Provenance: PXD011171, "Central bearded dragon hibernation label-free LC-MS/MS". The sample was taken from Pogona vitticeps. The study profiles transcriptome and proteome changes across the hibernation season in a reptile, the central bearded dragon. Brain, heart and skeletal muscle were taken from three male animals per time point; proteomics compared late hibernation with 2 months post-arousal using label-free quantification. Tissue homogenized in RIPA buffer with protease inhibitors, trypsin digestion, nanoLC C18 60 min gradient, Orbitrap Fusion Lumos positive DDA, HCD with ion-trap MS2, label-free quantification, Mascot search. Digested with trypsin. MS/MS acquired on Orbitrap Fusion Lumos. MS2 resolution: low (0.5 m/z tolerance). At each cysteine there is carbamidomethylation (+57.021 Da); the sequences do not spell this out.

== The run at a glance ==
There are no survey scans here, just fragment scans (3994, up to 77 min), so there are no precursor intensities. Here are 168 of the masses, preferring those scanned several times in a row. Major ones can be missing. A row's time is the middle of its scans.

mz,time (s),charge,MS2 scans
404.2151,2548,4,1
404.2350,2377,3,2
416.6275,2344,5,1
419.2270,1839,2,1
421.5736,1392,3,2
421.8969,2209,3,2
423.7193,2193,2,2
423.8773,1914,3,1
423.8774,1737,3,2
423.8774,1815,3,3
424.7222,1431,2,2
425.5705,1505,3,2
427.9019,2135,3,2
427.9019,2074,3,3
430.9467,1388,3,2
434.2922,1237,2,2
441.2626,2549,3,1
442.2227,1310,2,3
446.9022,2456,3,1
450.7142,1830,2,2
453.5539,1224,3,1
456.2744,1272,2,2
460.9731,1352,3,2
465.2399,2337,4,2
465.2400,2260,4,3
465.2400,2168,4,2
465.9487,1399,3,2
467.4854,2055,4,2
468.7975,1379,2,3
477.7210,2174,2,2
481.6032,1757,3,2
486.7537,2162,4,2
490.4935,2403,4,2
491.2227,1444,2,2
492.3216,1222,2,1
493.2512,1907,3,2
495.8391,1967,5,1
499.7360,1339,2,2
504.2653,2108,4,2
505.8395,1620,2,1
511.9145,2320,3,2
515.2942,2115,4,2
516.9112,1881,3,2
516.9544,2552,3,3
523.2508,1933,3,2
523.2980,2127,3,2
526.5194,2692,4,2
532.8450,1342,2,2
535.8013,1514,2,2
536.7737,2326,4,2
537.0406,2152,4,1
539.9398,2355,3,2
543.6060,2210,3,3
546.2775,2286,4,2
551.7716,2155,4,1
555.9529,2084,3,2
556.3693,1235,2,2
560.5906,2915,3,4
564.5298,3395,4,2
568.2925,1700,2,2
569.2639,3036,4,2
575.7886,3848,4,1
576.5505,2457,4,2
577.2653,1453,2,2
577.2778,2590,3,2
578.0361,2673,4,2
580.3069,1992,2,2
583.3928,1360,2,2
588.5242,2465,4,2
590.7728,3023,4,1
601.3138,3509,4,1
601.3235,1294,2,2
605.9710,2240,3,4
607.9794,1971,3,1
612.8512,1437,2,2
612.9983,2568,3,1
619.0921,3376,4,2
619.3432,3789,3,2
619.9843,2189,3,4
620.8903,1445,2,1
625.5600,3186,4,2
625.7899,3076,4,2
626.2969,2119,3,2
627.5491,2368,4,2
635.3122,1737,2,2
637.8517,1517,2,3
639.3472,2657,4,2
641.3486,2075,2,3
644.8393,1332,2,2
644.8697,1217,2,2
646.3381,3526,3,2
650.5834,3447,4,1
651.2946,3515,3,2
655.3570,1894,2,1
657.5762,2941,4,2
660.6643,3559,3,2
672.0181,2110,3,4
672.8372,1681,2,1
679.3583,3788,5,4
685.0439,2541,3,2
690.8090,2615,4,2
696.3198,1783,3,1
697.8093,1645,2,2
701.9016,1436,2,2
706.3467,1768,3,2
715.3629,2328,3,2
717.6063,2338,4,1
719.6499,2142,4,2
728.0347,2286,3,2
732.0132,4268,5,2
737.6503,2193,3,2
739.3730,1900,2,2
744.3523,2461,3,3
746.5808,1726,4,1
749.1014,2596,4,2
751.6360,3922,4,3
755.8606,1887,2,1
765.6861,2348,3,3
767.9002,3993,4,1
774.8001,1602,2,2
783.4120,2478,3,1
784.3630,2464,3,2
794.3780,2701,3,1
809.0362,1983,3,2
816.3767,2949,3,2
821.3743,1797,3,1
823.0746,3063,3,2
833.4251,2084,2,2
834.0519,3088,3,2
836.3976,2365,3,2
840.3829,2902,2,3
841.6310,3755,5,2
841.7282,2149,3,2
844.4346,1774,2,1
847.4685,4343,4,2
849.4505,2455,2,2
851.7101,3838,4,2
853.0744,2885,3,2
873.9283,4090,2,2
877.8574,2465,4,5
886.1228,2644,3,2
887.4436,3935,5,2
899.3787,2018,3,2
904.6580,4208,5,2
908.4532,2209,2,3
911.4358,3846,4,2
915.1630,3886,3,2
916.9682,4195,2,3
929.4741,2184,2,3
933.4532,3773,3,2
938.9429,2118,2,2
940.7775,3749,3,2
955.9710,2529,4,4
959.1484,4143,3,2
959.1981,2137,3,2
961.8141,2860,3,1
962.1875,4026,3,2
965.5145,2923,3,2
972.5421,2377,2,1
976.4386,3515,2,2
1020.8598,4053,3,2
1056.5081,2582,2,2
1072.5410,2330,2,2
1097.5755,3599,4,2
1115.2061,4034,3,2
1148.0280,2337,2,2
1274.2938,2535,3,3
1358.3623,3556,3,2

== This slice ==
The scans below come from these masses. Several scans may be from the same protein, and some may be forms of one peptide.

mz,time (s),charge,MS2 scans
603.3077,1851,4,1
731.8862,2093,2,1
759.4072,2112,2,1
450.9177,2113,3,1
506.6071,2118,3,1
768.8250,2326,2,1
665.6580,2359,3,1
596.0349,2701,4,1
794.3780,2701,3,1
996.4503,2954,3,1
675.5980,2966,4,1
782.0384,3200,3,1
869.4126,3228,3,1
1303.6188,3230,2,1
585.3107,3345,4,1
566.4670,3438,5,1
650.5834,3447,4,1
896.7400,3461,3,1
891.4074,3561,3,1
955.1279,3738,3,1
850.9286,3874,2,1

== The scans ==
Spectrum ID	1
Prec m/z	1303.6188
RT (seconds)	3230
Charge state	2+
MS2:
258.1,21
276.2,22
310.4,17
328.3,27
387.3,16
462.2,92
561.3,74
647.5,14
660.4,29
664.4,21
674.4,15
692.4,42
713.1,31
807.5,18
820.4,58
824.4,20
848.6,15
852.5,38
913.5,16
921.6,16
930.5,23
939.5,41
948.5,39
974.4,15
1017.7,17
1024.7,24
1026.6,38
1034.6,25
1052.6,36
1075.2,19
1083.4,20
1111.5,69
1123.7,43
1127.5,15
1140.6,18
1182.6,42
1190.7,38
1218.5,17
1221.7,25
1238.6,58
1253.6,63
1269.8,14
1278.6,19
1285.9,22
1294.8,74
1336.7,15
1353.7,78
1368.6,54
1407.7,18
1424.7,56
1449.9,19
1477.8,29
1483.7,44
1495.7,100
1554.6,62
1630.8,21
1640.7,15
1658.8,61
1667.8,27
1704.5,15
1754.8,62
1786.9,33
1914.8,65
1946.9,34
Annotation: y2 276.2 | y4 462.2 | y5 561.3 | y6 660.4 | y7 820.4 | y8 948.5 | y9 1111.5 | y10 1182.6 | y11 1253.6 | y12 1368.6 | y13 1483.7 | y14 1554.6 | y15 1667.8 | y16 1754.8 | y17 1914.8 | y18++ 1026.6 | y19++ 1083.4 | y21++ 1190.7 | b3 328.3 | b6 692.4 | b7 852.5 | b8 939.5 | b9 1052.6 | b10 1123.7 | b11 1238.6 | b12 1353.7 | b13 1424.7 | b13++ 713.1 | b14 1495.7 | b15 1658.8 | b16 1786.9 | b17 1946.9 | y2-H2O 258.1 | y3-H2O 387.3 | y8-H2O 930.5 | y18-H2O++ 1017.7 | b3-H2O 310.4 | b6-H2O 674.4 | b8-H2O 921.6 | b9-H2O 1034.6 | b11-NH3 1221.7 | b12-NH3 1336.7 | b13-NH3 1407.7 | b14-H2O 1477.8 | b15-H2O 1640.7 | a6 664.4 | a7 824.4 | a9 1024.7 | p-H2O++ 1294.8
First choice: ILTINHCSLADDAAYQCVVGEEK (confidence 0.99)
From: Myosin-binding protein C, cardiac-type (MYBPC3, A0ABM5F9V1)

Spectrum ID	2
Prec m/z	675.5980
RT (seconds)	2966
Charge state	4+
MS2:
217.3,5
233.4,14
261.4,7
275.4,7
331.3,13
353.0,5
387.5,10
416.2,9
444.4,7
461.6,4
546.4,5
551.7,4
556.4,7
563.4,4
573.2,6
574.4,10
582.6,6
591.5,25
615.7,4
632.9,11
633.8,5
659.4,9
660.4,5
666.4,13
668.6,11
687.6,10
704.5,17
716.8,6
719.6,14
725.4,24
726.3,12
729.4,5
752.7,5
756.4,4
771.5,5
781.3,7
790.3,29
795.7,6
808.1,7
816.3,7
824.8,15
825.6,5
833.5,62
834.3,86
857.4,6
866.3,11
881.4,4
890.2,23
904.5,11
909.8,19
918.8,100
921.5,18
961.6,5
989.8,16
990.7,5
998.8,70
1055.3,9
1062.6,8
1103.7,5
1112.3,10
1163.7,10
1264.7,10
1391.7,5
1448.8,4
Annotation: y2 275.4 | y6 719.6 | y7 833.5 | y8 961.6 | y9 1062.6 | y10 1163.7 | y10++ 582.6 | y11 1264.7 | y11++ 632.9 | y12++ 668.6 | y13++ 725.4 | y14++ 790.3 | y16++ 890.2 | y17++ 918.8 | y18++ 998.8 | y18+++ 666.4 | y19++ 1055.3 | y20++ 1112.3 | b2 261.4 | b5 591.5 | b6 704.5 | b8 921.5 | y12-H2O++ 659.4 | y17-H2O++ 909.8 | y18-H2O++ 989.8 | b5-NH3 574.4 | b8-NH3 904.5 | a2 233.4 | a5 563.4
First choice: IFSENLCGLSENATTTKNPAYIKK (confidence 0.99)
From: Myosin-binding protein C, cardiac-type (MYBPC3, A0ABM5F9V1)

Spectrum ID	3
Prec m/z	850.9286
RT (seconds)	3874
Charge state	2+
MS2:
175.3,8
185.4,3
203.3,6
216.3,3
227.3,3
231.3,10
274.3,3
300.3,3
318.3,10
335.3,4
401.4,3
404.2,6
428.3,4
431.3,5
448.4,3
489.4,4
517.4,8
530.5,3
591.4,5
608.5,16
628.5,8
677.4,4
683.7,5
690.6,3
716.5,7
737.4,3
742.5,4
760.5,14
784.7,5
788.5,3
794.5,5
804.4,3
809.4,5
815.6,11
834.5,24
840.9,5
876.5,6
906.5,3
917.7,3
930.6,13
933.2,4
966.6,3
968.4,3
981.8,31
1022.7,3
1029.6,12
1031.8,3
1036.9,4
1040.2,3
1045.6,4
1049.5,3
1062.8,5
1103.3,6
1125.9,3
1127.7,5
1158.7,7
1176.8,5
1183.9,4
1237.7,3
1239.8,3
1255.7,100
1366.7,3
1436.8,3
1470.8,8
Annotation: y1 175.3 | y3 401.4 | y4 530.5 | y5 716.5 | y6 815.6 | y7 930.6 | y8 1029.6 | y9 1158.7 | y10 1255.7 | y10++ 628.5 | y12 1470.8 | b2 231.3 | b3 318.3 | y10-H2O 1237.7 | y11-NH3 1366.7 | b3-H2O 300.3 | b4-H2O 428.3 | b9-NH3 968.4 | a2 203.3
First choice: TESQPEVDVWEILR (confidence 0.99)
From: Myosin-binding protein C, cardiac-type (MYBPC3, A0ABM5F9V1)

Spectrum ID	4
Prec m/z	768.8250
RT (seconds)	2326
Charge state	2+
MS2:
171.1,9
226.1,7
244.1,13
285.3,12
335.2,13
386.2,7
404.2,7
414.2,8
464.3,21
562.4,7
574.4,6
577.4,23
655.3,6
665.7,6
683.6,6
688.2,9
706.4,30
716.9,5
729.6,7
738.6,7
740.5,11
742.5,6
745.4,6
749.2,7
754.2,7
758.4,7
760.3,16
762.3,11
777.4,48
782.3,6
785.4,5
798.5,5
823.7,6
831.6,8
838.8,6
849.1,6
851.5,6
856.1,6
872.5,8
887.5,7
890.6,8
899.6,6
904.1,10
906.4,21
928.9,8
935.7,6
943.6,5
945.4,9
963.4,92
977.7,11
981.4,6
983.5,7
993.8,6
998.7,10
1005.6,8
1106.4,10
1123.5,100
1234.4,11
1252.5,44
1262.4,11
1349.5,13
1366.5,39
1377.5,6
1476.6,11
Annotation: y2 335.2 | y3 464.3 | y4 577.4 | y5 706.4 | y6 777.4 | y7 906.4 | y8 963.4 | y9 1123.5 | y9++ 562.4 | y10 1252.5 | y11 1366.5 | b2 171.1 | b3 285.3 | b4 414.2 | b5 574.4 | b7 760.3 | b8 831.6 | y8-H2O 945.4 | y9-NH3 1106.4 | y10-H2O 1234.4 | y11-NH3 1349.5 | a4 386.2
First choice: AVNECGEAEIECR (confidence 0.99)
From: Myosin-binding protein C, cardiac-type (MYBPC3, A0ABM5F9V1)

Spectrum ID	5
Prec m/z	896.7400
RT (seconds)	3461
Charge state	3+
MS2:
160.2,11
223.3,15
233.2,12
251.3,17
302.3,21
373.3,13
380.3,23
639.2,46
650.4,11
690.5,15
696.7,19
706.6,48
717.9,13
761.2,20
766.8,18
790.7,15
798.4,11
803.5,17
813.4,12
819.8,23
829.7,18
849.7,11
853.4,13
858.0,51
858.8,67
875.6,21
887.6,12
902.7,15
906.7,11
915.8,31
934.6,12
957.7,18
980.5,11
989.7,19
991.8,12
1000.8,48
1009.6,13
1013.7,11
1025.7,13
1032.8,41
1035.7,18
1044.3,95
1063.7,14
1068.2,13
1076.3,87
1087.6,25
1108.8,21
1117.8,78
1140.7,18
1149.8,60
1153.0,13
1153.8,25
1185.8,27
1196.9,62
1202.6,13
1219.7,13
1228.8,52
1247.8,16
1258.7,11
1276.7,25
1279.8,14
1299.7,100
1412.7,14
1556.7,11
Annotation: y9 1063.7 | y10 1219.7 | y11 1276.7 | y11++ 639.2 | y12++ 696.7 | y14++ 829.7 | y15++ 858.0 | y16++ 915.8 | y18++ 1032.8 | y19++ 1076.3 | y19+++ 717.9 | y20++ 1149.8 | y20+++ 766.8 | y21+++ 790.7 | y22++ 1228.8 | y23+++ 853.4 | b2 233.2 | b13 1412.7 | b15++ 813.4 | b18++ 991.8 | b20++ 1108.8 | y7-H2O 803.5 | y10-NH3 1202.6 | y11-H2O 1258.7 | y20-H2O++ 1140.7 | b3-H2O 302.3 | y6 or b13++ 706.6 | y8 or b17++ 934.6
First choice: MTSAFSSM[Oxidation]DGHEDGRELDFSALLR (confidence 0.99)
From: Myosin-binding protein C, cardiac-type (MYBPC3, A0ABM5F9V1)

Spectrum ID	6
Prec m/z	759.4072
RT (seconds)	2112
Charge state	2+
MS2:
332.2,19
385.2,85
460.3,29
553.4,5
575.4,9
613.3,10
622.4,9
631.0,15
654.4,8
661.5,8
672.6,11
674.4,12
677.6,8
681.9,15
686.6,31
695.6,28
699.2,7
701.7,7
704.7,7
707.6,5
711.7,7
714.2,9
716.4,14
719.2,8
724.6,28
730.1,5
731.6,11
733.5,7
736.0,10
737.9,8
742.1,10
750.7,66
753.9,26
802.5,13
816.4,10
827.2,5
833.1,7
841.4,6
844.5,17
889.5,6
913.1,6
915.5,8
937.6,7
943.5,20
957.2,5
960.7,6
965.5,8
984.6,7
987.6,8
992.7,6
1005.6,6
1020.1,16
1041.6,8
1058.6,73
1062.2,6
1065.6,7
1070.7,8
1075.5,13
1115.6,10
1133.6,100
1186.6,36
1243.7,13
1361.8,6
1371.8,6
Annotation: y3 332.2 | y4 460.3 | y5 575.4 | y6 674.4 | y7 802.5 | y8 965.5 | y10 1133.6 | y12 1361.8 | b3 385.2 | b5 553.4 | b6 716.4 | b7 844.5 | b8 943.5 | b9 1058.6 | b10 1186.6 | b11 1243.7 | b11++ 622.4 | b12 1371.8 | b12++ 686.6 | y10-H2O 1115.6 | b9-NH3 1041.6 | a8 915.5 | p-H2O++ 750.7
First choice: RLDPAYQVDKGQK (confidence 0.99)
From: Myosin-binding protein C, cardiac-type (MYBPC3, A0ABM5F9V1)

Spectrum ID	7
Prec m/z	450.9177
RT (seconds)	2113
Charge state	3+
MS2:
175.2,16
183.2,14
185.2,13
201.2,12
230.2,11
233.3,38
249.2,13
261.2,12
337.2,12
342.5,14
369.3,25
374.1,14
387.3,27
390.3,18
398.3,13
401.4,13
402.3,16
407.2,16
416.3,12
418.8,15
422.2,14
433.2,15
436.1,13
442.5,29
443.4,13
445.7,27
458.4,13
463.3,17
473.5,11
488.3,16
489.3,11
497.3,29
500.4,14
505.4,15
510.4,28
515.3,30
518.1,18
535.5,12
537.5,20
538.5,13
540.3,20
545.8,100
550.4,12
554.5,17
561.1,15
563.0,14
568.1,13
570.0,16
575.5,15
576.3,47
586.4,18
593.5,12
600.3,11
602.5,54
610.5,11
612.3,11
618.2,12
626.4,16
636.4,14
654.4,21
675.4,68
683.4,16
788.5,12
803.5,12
Annotation: y1 175.2 | y3 390.3 | y4 505.4 | y5 576.3 | y6 675.4 | y7 803.5 | y9++ 510.4 | y10++ 545.8 | y11++ 602.5 | b2 261.2 | a2 233.3 | y7++ or y11+++ 402.3
First choice: FLADTKVADSKR (confidence 0.99)
From: Flotillin (FLOT2, A0ABM5ENQ3)

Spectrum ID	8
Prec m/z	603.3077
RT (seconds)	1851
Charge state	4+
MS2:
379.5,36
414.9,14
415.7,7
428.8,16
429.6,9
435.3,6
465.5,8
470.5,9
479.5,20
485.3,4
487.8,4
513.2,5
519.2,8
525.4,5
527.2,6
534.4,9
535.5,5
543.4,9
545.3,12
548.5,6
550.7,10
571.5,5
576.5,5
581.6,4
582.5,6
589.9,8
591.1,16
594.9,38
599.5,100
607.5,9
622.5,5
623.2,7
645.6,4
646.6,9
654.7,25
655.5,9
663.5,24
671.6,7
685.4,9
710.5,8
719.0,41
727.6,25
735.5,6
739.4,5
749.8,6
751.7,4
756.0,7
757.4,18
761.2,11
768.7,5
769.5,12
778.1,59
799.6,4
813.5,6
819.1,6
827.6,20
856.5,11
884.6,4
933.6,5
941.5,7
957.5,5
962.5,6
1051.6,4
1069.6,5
Annotation: none
First choice: no reliable match

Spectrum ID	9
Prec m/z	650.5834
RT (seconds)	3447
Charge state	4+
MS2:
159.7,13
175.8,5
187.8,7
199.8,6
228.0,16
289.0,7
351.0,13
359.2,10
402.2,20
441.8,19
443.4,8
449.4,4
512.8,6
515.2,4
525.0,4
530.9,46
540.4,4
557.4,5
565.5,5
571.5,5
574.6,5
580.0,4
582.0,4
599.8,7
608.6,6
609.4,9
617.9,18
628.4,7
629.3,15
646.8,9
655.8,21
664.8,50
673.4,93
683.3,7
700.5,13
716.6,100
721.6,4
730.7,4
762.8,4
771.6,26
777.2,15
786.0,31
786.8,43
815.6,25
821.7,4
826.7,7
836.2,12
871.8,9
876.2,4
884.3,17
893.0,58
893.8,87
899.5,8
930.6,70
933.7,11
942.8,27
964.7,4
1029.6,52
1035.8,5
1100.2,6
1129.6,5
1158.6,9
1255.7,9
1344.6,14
Compared with scan 3, this peptide measures about 898.46 Da heavier. Shared peaks include scan 3's y5, y6, y7, y8, y9 and y10. Moved by the same mass: scan 3's b2 to 1129.6 (b10 here).
Annotation: y5 716.6 | y5++ 359.2 | y6 815.6 | y7 930.6 | y8 1029.6 | y9 1158.6 | y9++ 580.0 | y10 1255.7 | b5 571.5 | b6 700.5 | b6++ 351.0 | b7 771.6 | b8 899.5 | b10 1129.6 | b10++ 565.5 | b12 1344.6 | b13++ 721.6 | b14++ 786.0 | b16++ 893.0 | b17++ 942.8 | b18++ 1035.8 | b19++ 1100.2 | b14-H2O++ 777.2 | b15-H2O++ 826.7 | b16-H2O++ 884.3 | b17-H2O++ 933.7
First choice: SVNRNEAKTESQPEVDVWEILR (confidence 0.99)
From: Myosin-binding protein C, cardiac-type (MYBPC3, A0ABM5F9V1)

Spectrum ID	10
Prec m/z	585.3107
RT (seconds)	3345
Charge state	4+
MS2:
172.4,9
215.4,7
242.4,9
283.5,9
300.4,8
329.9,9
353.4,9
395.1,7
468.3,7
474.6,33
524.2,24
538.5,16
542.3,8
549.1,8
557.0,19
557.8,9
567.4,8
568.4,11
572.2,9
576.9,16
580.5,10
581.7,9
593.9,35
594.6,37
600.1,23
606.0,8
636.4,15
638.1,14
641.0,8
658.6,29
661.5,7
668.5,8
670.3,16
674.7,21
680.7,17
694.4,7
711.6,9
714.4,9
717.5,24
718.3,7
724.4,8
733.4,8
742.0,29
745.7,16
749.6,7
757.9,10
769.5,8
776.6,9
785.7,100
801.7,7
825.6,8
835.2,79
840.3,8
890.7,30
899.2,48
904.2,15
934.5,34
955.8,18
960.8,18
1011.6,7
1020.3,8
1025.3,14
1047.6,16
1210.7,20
Annotation: y6 658.6 | y6++ 329.9 | y8 934.5 | y9 1047.6 | y10 1210.7 | y10++ 606.0 | y13++ 742.0 | y14++ 785.7 | y15++ 835.2 | y16++ 899.2 | y17++ 955.8 | y18++ 1020.3 | y18+++ 680.7 | b5 542.3 | b6 670.3 | b7 769.5 | b14++ or y14-H2O++ 776.6
First choice: NGQEIQVSGSKYIFEALGNKR (confidence 0.99)
From: Myosin-binding protein C, cardiac-type (MYBPC3, A0ABM5F9V1)

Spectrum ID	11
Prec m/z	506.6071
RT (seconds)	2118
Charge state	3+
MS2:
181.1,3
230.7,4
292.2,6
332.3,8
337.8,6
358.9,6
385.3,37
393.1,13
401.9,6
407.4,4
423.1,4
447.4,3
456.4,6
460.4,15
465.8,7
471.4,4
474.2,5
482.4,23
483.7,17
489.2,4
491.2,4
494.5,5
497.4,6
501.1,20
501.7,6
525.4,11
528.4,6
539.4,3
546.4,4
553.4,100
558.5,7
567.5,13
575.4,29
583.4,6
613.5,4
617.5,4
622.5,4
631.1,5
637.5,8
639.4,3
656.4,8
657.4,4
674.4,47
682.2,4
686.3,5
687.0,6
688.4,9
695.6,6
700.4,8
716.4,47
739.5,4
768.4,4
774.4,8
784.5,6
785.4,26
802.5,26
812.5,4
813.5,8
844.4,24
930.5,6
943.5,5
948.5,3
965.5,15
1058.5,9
Same neutral mass as scan 6, in a different charge state and at about the same time. The peaks in common include that scan's b9, b11++, y3, y4, y5, y6, y7 and y8.
Annotation: y3 332.3 | y4 460.4 | y4++ 230.7 | y5 575.4 | y6 674.4 | y6++ 337.8 | y7 802.5 | y7++ 401.9 | y8 965.5 | y8++ 483.7 | y10++ 567.5 | b3 385.3 | b4 482.4 | b5 553.4 | b6 716.4 | b6++ 358.9 | b7 844.4 | b8 943.5 | b9 1058.5 | b11++ 622.5 | y6-H2O 656.4 | y7-H2O 784.5 | y7-NH3 785.4 | y8-NH3 948.5 | a5 525.4 | a6 688.4
First choice: RLDPAYQVDKGQK (confidence 0.99)
From: Myosin-binding protein C, cardiac-type (MYBPC3, A0ABM5F9V1)

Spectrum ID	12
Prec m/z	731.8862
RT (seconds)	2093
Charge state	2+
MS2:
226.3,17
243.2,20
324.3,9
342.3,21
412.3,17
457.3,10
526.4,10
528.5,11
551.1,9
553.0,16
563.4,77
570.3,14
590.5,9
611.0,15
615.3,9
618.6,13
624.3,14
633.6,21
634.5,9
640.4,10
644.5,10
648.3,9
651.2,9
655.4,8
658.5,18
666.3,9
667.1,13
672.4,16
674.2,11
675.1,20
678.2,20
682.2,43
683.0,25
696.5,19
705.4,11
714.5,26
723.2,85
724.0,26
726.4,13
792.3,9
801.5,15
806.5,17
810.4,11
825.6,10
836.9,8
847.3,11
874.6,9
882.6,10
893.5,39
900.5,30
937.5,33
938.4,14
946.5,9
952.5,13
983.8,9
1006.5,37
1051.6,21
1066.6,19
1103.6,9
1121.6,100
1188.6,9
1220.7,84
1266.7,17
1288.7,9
Annotation: y4 563.4 | y6 806.5 | y7 893.5 | y8 1006.5 | y9 1121.6 | y10 1220.7 | y10++ 611.0 | y11++ 675.1 | b2 243.2 | b3 342.3 | b4 457.3 | b5 570.3 | b8 900.5 | b11 1288.7 | b3-H2O 324.3 | b6-NH3 640.4 | p-H2O++ 723.2
First choice: NKVDLSQDPKYR (confidence 0.99)
From: Myosin-binding protein C, cardiac-type (MYBPC3, A0ABM5F9V1)

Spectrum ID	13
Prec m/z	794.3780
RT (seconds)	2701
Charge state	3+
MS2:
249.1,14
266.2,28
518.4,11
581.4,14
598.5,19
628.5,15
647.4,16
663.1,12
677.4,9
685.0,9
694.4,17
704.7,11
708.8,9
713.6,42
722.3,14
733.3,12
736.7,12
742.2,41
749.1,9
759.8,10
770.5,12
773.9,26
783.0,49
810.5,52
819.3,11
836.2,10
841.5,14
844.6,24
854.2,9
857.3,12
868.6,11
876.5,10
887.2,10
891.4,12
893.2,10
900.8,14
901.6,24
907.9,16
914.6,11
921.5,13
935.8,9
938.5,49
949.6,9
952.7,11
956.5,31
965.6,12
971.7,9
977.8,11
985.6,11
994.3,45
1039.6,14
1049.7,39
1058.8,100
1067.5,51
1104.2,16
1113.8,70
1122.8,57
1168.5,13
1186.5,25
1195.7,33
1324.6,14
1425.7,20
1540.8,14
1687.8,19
Annotation: y4 518.4 | y5 647.4 | y6 810.5 | y7 938.5 | y8 1067.5 | y9 1195.7 | y9++ 598.5 | y10 1324.6 | y11++ 713.6 | y12 1540.8 | y13 1687.8 | y13++ 844.6 | y15++ 965.6 | y16++ 994.3 | y17++ 1058.8 | y18++ 1122.8 | y18+++ 749.1 | b2 266.2 | b5 581.4 | b6 694.4 | b7 841.5 | b8 956.5 | b10 1186.5 | b12++ 722.3 | b17++ 1039.6 | b18++ 1104.2 | y7-NH3 921.5 | y18-H2O++ 1113.8 | b2-NH3 249.1 | b10-H2O 1168.5 | y10++ or y16+++ 663.1 | y11 or b12-H2O 1425.7
First choice: HQEGEIFDTEKEKYEITER (confidence 0.99)
From: 60S ribosomal protein L6 (RPL6, A0A6J0UA83)

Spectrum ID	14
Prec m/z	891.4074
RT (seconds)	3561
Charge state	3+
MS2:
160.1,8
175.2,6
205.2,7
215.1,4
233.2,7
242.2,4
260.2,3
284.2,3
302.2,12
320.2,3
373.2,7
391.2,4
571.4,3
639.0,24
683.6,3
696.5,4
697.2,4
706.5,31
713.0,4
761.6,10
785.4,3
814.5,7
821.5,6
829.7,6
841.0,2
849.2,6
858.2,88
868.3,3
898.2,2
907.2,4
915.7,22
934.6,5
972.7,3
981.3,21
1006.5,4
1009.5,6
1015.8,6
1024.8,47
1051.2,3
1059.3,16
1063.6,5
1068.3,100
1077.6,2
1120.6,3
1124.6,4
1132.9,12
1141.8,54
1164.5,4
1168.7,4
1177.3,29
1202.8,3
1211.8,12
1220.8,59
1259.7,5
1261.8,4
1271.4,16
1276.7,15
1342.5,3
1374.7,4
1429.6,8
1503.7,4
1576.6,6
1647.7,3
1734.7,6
Against scan 5, this peptide measures about 16.00 Da lighter. Recurring here: scan 5's b2, y9, y11, y11++, y12++, y14++, y15++ and y16++. Moved by the same mass, divided by the ion's charge: scan 5's y18++ to 1024.8, y19++ to 1068.3, y20++ to 1141.8, y22++ to 1220.8.
Annotation: y1 175.2 | y6 706.5 | y7 821.5 | y8 934.6 | y9 1063.6 | y11 1276.7 | y11++ 639.0 | y12++ 696.5 | y14++ 829.7 | y15++ 858.2 | y16++ 915.7 | y17++ 981.3 | y18++ 1024.8 | y18+++ 683.6 | y19++ 1068.3 | y20++ 1141.8 | y21++ 1177.3 | y22++ 1220.8 | y23++ 1271.4 | b2 233.2 | b3 320.2 | b4 391.2 | y11-NH3 1259.7 | y19-H2O++ 1059.3 | y22-H2O++ 1211.8 | b2-H2O 215.1 | b3-H2O 302.2 | b4-H2O 373.2 | a2 205.2 | y20-H2O++ or y20-NH3++ 1132.9
First choice: MTSAFSSMDGHEDGRELDFSALLR (confidence 0.99)
From: Myosin-binding protein C, cardiac-type (MYBPC3, A0ABM5F9V1)

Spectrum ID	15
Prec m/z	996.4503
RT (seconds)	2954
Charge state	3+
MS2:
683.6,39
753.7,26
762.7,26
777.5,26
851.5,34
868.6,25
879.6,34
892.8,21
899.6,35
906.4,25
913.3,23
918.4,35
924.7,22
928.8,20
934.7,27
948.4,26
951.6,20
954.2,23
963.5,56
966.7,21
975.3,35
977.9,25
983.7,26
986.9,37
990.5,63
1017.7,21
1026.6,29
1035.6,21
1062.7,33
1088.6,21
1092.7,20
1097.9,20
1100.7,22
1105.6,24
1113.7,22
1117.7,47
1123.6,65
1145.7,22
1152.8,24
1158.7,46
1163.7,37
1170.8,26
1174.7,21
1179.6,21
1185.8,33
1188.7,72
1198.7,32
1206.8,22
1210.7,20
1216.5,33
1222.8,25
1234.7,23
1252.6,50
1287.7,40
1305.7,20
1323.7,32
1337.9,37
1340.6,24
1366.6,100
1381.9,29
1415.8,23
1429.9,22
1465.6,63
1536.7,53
Compared with scan 4, the neutral mass is about 1450.69 Da heavier. The peaks in common include that scan's y6, y7, y8, y9, y10 and y11.
Annotation: y6 777.5 | y7 906.4 | y8 963.5 | y9 1123.6 | y10 1252.6 | y11 1366.6 | y12 1465.6 | y13 1536.7 | y15++ 913.3 | y20++ 1158.7 | y21++ 1216.5 | y23+++ 892.8 | y24++ 1381.9 | y25+++ 954.2 | b9 899.6 | b10 1062.7 | b11 1163.7 | b12 1323.7 | b16++ 868.6 | y18-H2O++ 1092.7 | b11-H2O 1145.7 | b12-H2O 1305.7 | p-H2O+++ 990.5
First choice: KPSPFDGGIYTCKAVNECGEAEIECR (confidence 0.99)
From: Myosin-binding protein C, cardiac-type (MYBPC3, A0ABM5F9V1)

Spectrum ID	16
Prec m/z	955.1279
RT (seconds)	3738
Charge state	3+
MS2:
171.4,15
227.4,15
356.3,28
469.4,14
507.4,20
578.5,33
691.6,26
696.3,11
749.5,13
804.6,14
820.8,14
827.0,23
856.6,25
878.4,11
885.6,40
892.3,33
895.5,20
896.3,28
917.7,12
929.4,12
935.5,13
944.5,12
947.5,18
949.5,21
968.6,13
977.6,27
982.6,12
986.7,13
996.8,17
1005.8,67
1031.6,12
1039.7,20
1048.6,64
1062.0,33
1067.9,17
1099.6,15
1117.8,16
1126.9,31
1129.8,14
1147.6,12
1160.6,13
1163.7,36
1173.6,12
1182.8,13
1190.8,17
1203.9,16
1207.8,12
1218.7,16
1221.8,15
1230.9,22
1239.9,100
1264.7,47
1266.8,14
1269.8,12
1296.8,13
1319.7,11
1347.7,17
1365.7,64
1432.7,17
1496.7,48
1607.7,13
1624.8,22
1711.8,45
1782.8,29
Annotation: y4 507.4 | y5 578.5 | y6 691.6 | y8 885.6 | y9 1048.6 | y10 1163.7 | y11 1264.7 | y12 1365.7 | y13 1496.7 | y14 1624.8 | y15 1711.8 | y15++ 856.6 | y16 1782.8 | y16++ 892.3 | y19++ 1005.8 | y20++ 1062.0 | y21++ 1126.9 | y23++ 1239.9 | y23+++ 827.0 | y24++ 1296.8 | b2 171.4 | b10 968.6 | y9-NH3 1031.6 | y21-H2O++ 1117.8 | y23-H2O++ 1230.9 | p-H2O+++ 949.5
First choice: AVTNPEELGGLASQMTTDYGHLAFQGR (confidence 0.99)
From: Talin-2 (TLN2, A0ABM5EYZ9)

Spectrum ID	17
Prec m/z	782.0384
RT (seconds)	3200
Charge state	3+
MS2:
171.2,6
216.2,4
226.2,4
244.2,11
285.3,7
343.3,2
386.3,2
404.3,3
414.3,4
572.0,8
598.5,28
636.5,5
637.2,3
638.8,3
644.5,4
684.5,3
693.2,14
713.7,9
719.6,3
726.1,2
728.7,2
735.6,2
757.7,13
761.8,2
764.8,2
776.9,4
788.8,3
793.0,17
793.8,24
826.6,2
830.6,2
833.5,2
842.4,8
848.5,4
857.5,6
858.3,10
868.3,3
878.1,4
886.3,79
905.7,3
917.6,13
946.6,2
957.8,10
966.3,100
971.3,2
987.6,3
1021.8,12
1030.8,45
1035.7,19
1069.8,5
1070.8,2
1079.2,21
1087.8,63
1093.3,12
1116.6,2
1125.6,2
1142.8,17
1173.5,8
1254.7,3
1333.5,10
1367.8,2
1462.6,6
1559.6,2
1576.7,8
Relative to scan 4, this peptide measures about 807.46 Da heavier. The peaks in common include scan 4's b2, b3 and b4. Shifted by that mass, divided by the ion's charge: scan 4's y2 to 1142.8 (y9 here), y9++ to 966.3 (y16++ here).
Annotation: y2 244.2 | y3 343.3 | y5 598.5 | y6 713.7 | y7 826.6 | y9 1142.8 | y10++ 636.5 | y11++ 693.2 | y12++ 757.7 | y13++ 793.0 | y14++ 857.5 | y15++ 886.3 | y16++ 966.3 | y16+++ 644.5 | y17++ 1030.8 | y18++ 1087.8 | b2 171.2 | b3 285.3 | b4 414.3 | y2-H2O 226.2 | y9-NH3 1125.6 | y14-H2O++ 848.5 | y17-H2O++ 1021.8 | y9++ or y14+++ 572.0
First choice: AVNECGEAEIECRLDVRVPQ (confidence 0.99)
From: Myosin-binding protein C, cardiac-type (MYBPC3, A0ABM5F9V1)

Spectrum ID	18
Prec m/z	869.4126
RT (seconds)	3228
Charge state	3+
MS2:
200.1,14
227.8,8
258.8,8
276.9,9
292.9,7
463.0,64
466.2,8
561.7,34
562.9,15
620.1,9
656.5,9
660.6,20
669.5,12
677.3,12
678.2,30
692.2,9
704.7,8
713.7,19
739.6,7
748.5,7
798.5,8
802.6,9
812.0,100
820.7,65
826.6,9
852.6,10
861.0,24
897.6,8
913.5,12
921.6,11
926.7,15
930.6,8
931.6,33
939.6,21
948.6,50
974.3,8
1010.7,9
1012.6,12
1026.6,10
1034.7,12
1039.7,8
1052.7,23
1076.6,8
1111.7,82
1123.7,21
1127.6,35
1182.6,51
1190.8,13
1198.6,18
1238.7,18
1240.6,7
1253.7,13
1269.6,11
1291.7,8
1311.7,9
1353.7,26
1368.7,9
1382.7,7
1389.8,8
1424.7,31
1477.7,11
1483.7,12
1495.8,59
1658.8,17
The same neutral mass as scan 1, in a different charge state and at about the same time. Recurring here: that scan's y8, y9, y10, y11, y12, y13, y18++ and y21++.
Annotation: y5 561.7 | y6 660.6 | y7 820.7 | y8 948.6 | y9 1111.7 | y10 1182.6 | y11 1253.7 | y12 1368.7 | y13 1483.7 | y18++ 1026.6 | y21++ 1190.8 | b7 852.6 | b8 939.6 | b9 1052.7 | b10 1123.7 | b11 1238.7 | b11++ 620.1 | b12 1353.7 | b12++ 677.3 | b13 1424.7 | b14 1495.8 | b14++ 748.5 | b15 1658.8 | b17++ 974.3 | y7-H2O 802.6 | y8-H2O 930.6 | y8-NH3 931.6 | b8-H2O 921.6 | b9-H2O 1034.7 | b14-H2O 1477.7 | b14-H2O++ 739.6 | y5 iso1 562.9
First choice: ILTINHCSLADDAAYQCVVGEEK (confidence 0.99)
From: Myosin-binding protein C, cardiac-type (MYBPC3, A0ABM5F9V1)

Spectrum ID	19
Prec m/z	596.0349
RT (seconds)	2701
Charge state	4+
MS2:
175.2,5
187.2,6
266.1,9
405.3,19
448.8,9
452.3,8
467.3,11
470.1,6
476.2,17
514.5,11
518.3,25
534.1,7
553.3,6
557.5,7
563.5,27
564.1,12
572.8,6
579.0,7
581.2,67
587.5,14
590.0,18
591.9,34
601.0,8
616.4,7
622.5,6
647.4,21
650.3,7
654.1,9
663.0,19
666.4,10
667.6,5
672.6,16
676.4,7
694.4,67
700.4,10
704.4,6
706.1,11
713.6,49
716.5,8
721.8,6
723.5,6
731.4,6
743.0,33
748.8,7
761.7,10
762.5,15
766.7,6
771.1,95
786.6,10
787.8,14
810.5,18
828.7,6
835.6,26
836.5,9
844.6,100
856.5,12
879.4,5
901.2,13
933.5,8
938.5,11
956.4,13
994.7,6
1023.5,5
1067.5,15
The same neutral mass as scan 13, at another charge and at about the same time. Recurring here: that scan's b8, y4, y5, y6, y7, y8, y11++ and y13++.
Annotation: y1 175.2 | y3 405.3 | y4 518.3 | y5 647.4 | y6 810.5 | y7 938.5 | y8 1067.5 | y10++ 663.0 | y11++ 713.6 | y12++ 771.1 | y12+++ 514.5 | y13++ 844.6 | y13+++ 563.5 | y14++ 901.2 | y17+++ 706.1 | b2 266.1 | b4 452.3 | b5 581.2 | b6 694.4 | b8 956.4 | b13++ 786.6 | y11-H2O++ 704.4 | y13-H2O++ 835.6 | b6-H2O 676.4 | p-H2O++++ 591.9
First choice: HQEGEIFDTEKEKYEITER (confidence 0.99)
From: 60S ribosomal protein L6 (RPL6, A0A6J0UA83)

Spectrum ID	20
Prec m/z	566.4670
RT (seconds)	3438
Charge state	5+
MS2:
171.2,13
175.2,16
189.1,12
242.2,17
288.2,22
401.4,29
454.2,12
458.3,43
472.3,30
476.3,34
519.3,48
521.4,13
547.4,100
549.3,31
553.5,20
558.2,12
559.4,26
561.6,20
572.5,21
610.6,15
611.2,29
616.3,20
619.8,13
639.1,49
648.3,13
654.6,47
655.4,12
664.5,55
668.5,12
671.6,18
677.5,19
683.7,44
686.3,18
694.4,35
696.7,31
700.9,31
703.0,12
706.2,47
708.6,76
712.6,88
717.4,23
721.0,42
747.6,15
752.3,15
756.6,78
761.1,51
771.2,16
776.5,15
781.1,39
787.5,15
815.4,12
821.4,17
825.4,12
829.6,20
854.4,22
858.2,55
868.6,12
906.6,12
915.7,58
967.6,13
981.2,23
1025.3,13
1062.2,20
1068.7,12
Against scan 14, this peptide measures about 156.10 Da heavier. Recurring here: scan 14's y7, y11++, y12++, y14++, y15++, y16++, y17++ and y18+++. Shifted by that mass: that scan's b3 to 476.3 (b4 here), b4 to 547.4 (b5 here).
Annotation: y1 175.2 | y3 401.4 | y4 472.3 | y5 559.4 | y6 706.2 | y7 821.4 | y10++ 610.6 | y11++ 639.1 | y12++ 696.7 | y13++ 761.1 | y14++ 829.6 | y14+++ 553.5 | y15++ 858.2 | y15+++ 572.5 | y16++ 915.7 | y17++ 981.2 | y18+++ 683.7 | y19+++ 712.6 | b4 476.3 | b5 547.4 | b6 694.4 | b8 868.6 | b19++ 1062.2 | b19+++ 708.6 | y4-H2O 454.2 | y2 or b2 288.2 | y17+++ or b12++ 654.6
First choice: RMTSAFSSMDGHEDGRELDFSALLR (confidence 0.99)
From: Myosin-binding protein C, cardiac-type (MYBPC3, A0ABM5F9V1)

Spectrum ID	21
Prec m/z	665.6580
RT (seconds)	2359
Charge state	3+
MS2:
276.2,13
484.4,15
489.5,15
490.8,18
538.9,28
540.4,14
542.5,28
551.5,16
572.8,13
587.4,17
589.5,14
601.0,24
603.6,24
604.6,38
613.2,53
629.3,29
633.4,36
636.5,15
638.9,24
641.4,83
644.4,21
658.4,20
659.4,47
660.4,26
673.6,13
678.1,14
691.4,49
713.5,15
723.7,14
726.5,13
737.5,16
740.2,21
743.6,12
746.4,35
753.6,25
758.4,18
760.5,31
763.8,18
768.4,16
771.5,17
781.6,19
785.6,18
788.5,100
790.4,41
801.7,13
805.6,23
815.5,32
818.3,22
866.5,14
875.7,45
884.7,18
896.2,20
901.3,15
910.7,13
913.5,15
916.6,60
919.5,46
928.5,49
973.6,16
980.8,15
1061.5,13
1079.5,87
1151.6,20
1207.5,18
Annotation: y4 489.5 | y6 691.4 | y7 790.4 | y8 919.5 | y9 1079.5 | y9++ 540.4 | y10 1207.5 | y10++ 604.6 | y11++ 678.1 | y15++ 884.7 | b5 542.5 | b6 641.4 | b7 788.5 | b8 916.6 | b9++ 538.9 | b10++ 603.6 | b15++ 875.7 | y5-NH3 587.4 | y9-H2O 1061.5 | b7-NH3 771.5 | b15-H2O++ 866.5 | a7 760.5
First choice: ARDQAVFKCEVSDENVK (confidence 0.99)
From: Myosin-binding protein C, cardiac-type (MYBPC3, A0ABM5F9V1)

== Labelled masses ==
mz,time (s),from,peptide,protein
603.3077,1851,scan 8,unknown,-
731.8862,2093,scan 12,NKVDLSQDPKYR,MYBPC3
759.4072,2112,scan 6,RLDPAYQVDKGQK,MYBPC3
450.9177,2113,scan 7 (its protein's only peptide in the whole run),FLADTKVADSKR,FLOT2 (rests on one peptide)
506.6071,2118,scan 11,RLDPAYQVDKGQK,MYBPC3
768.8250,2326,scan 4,AVNECGEAEIECR,MYBPC3
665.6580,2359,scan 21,ARDQAVFKCEVSDENVK,MYBPC3
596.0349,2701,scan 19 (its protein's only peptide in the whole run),HQEGEIFDTEKEKYEITER,RPL6 (rests on one peptide)
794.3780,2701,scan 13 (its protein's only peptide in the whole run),HQEGEIFDTEKEKYEITER,RPL6 (rests on one peptide)
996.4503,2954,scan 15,KPSPFDGGIYTCKAVNECGEAEIECR,MYBPC3
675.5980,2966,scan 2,IFSENLCGLSENATTTKNPAYIKK,MYBPC3
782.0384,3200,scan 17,AVNECGEAEIECRLDVRVPQ,MYBPC3
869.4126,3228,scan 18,ILTINHCSLADDAAYQCVVGEEK,MYBPC3
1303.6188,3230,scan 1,ILTINHCSLADDAAYQCVVGEEK,MYBPC3
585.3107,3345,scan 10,NGQEIQVSGSKYIFEALGNKR,MYBPC3
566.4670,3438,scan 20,RMTSAFSSMDGHEDGRELDFSALLR,MYBPC3
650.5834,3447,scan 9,SVNRNEAKTESQPEVDVWEILR,MYBPC3
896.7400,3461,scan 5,MTSAFSSM[Oxidation]DGHEDGRELDFSALLR,MYBPC3
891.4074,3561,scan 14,MTSAFSSMDGHEDGRELDFSALLR,MYBPC3
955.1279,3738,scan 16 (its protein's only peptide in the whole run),AVTNPEELGGLASQMTTDYGHLAFQGR,TLN2 (rests on one peptide)
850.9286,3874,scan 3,TESQPEVDVWEILR,MYBPC3

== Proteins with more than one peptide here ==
- Scans 1, 2, 3, 4, 5, 6, 9, 10, 11, 12, 14, 15, 17, 18, 20 and 21: 13 peptides of Myosin-binding protein C, cardiac-type (MYBPC3, A0ABM5F9V1). These scans cover residues 289-313, 320-341, 383-395, 414-457, 573-589, 1154-1177, 1232-1243 and 1257-1289 of its 1289 residues.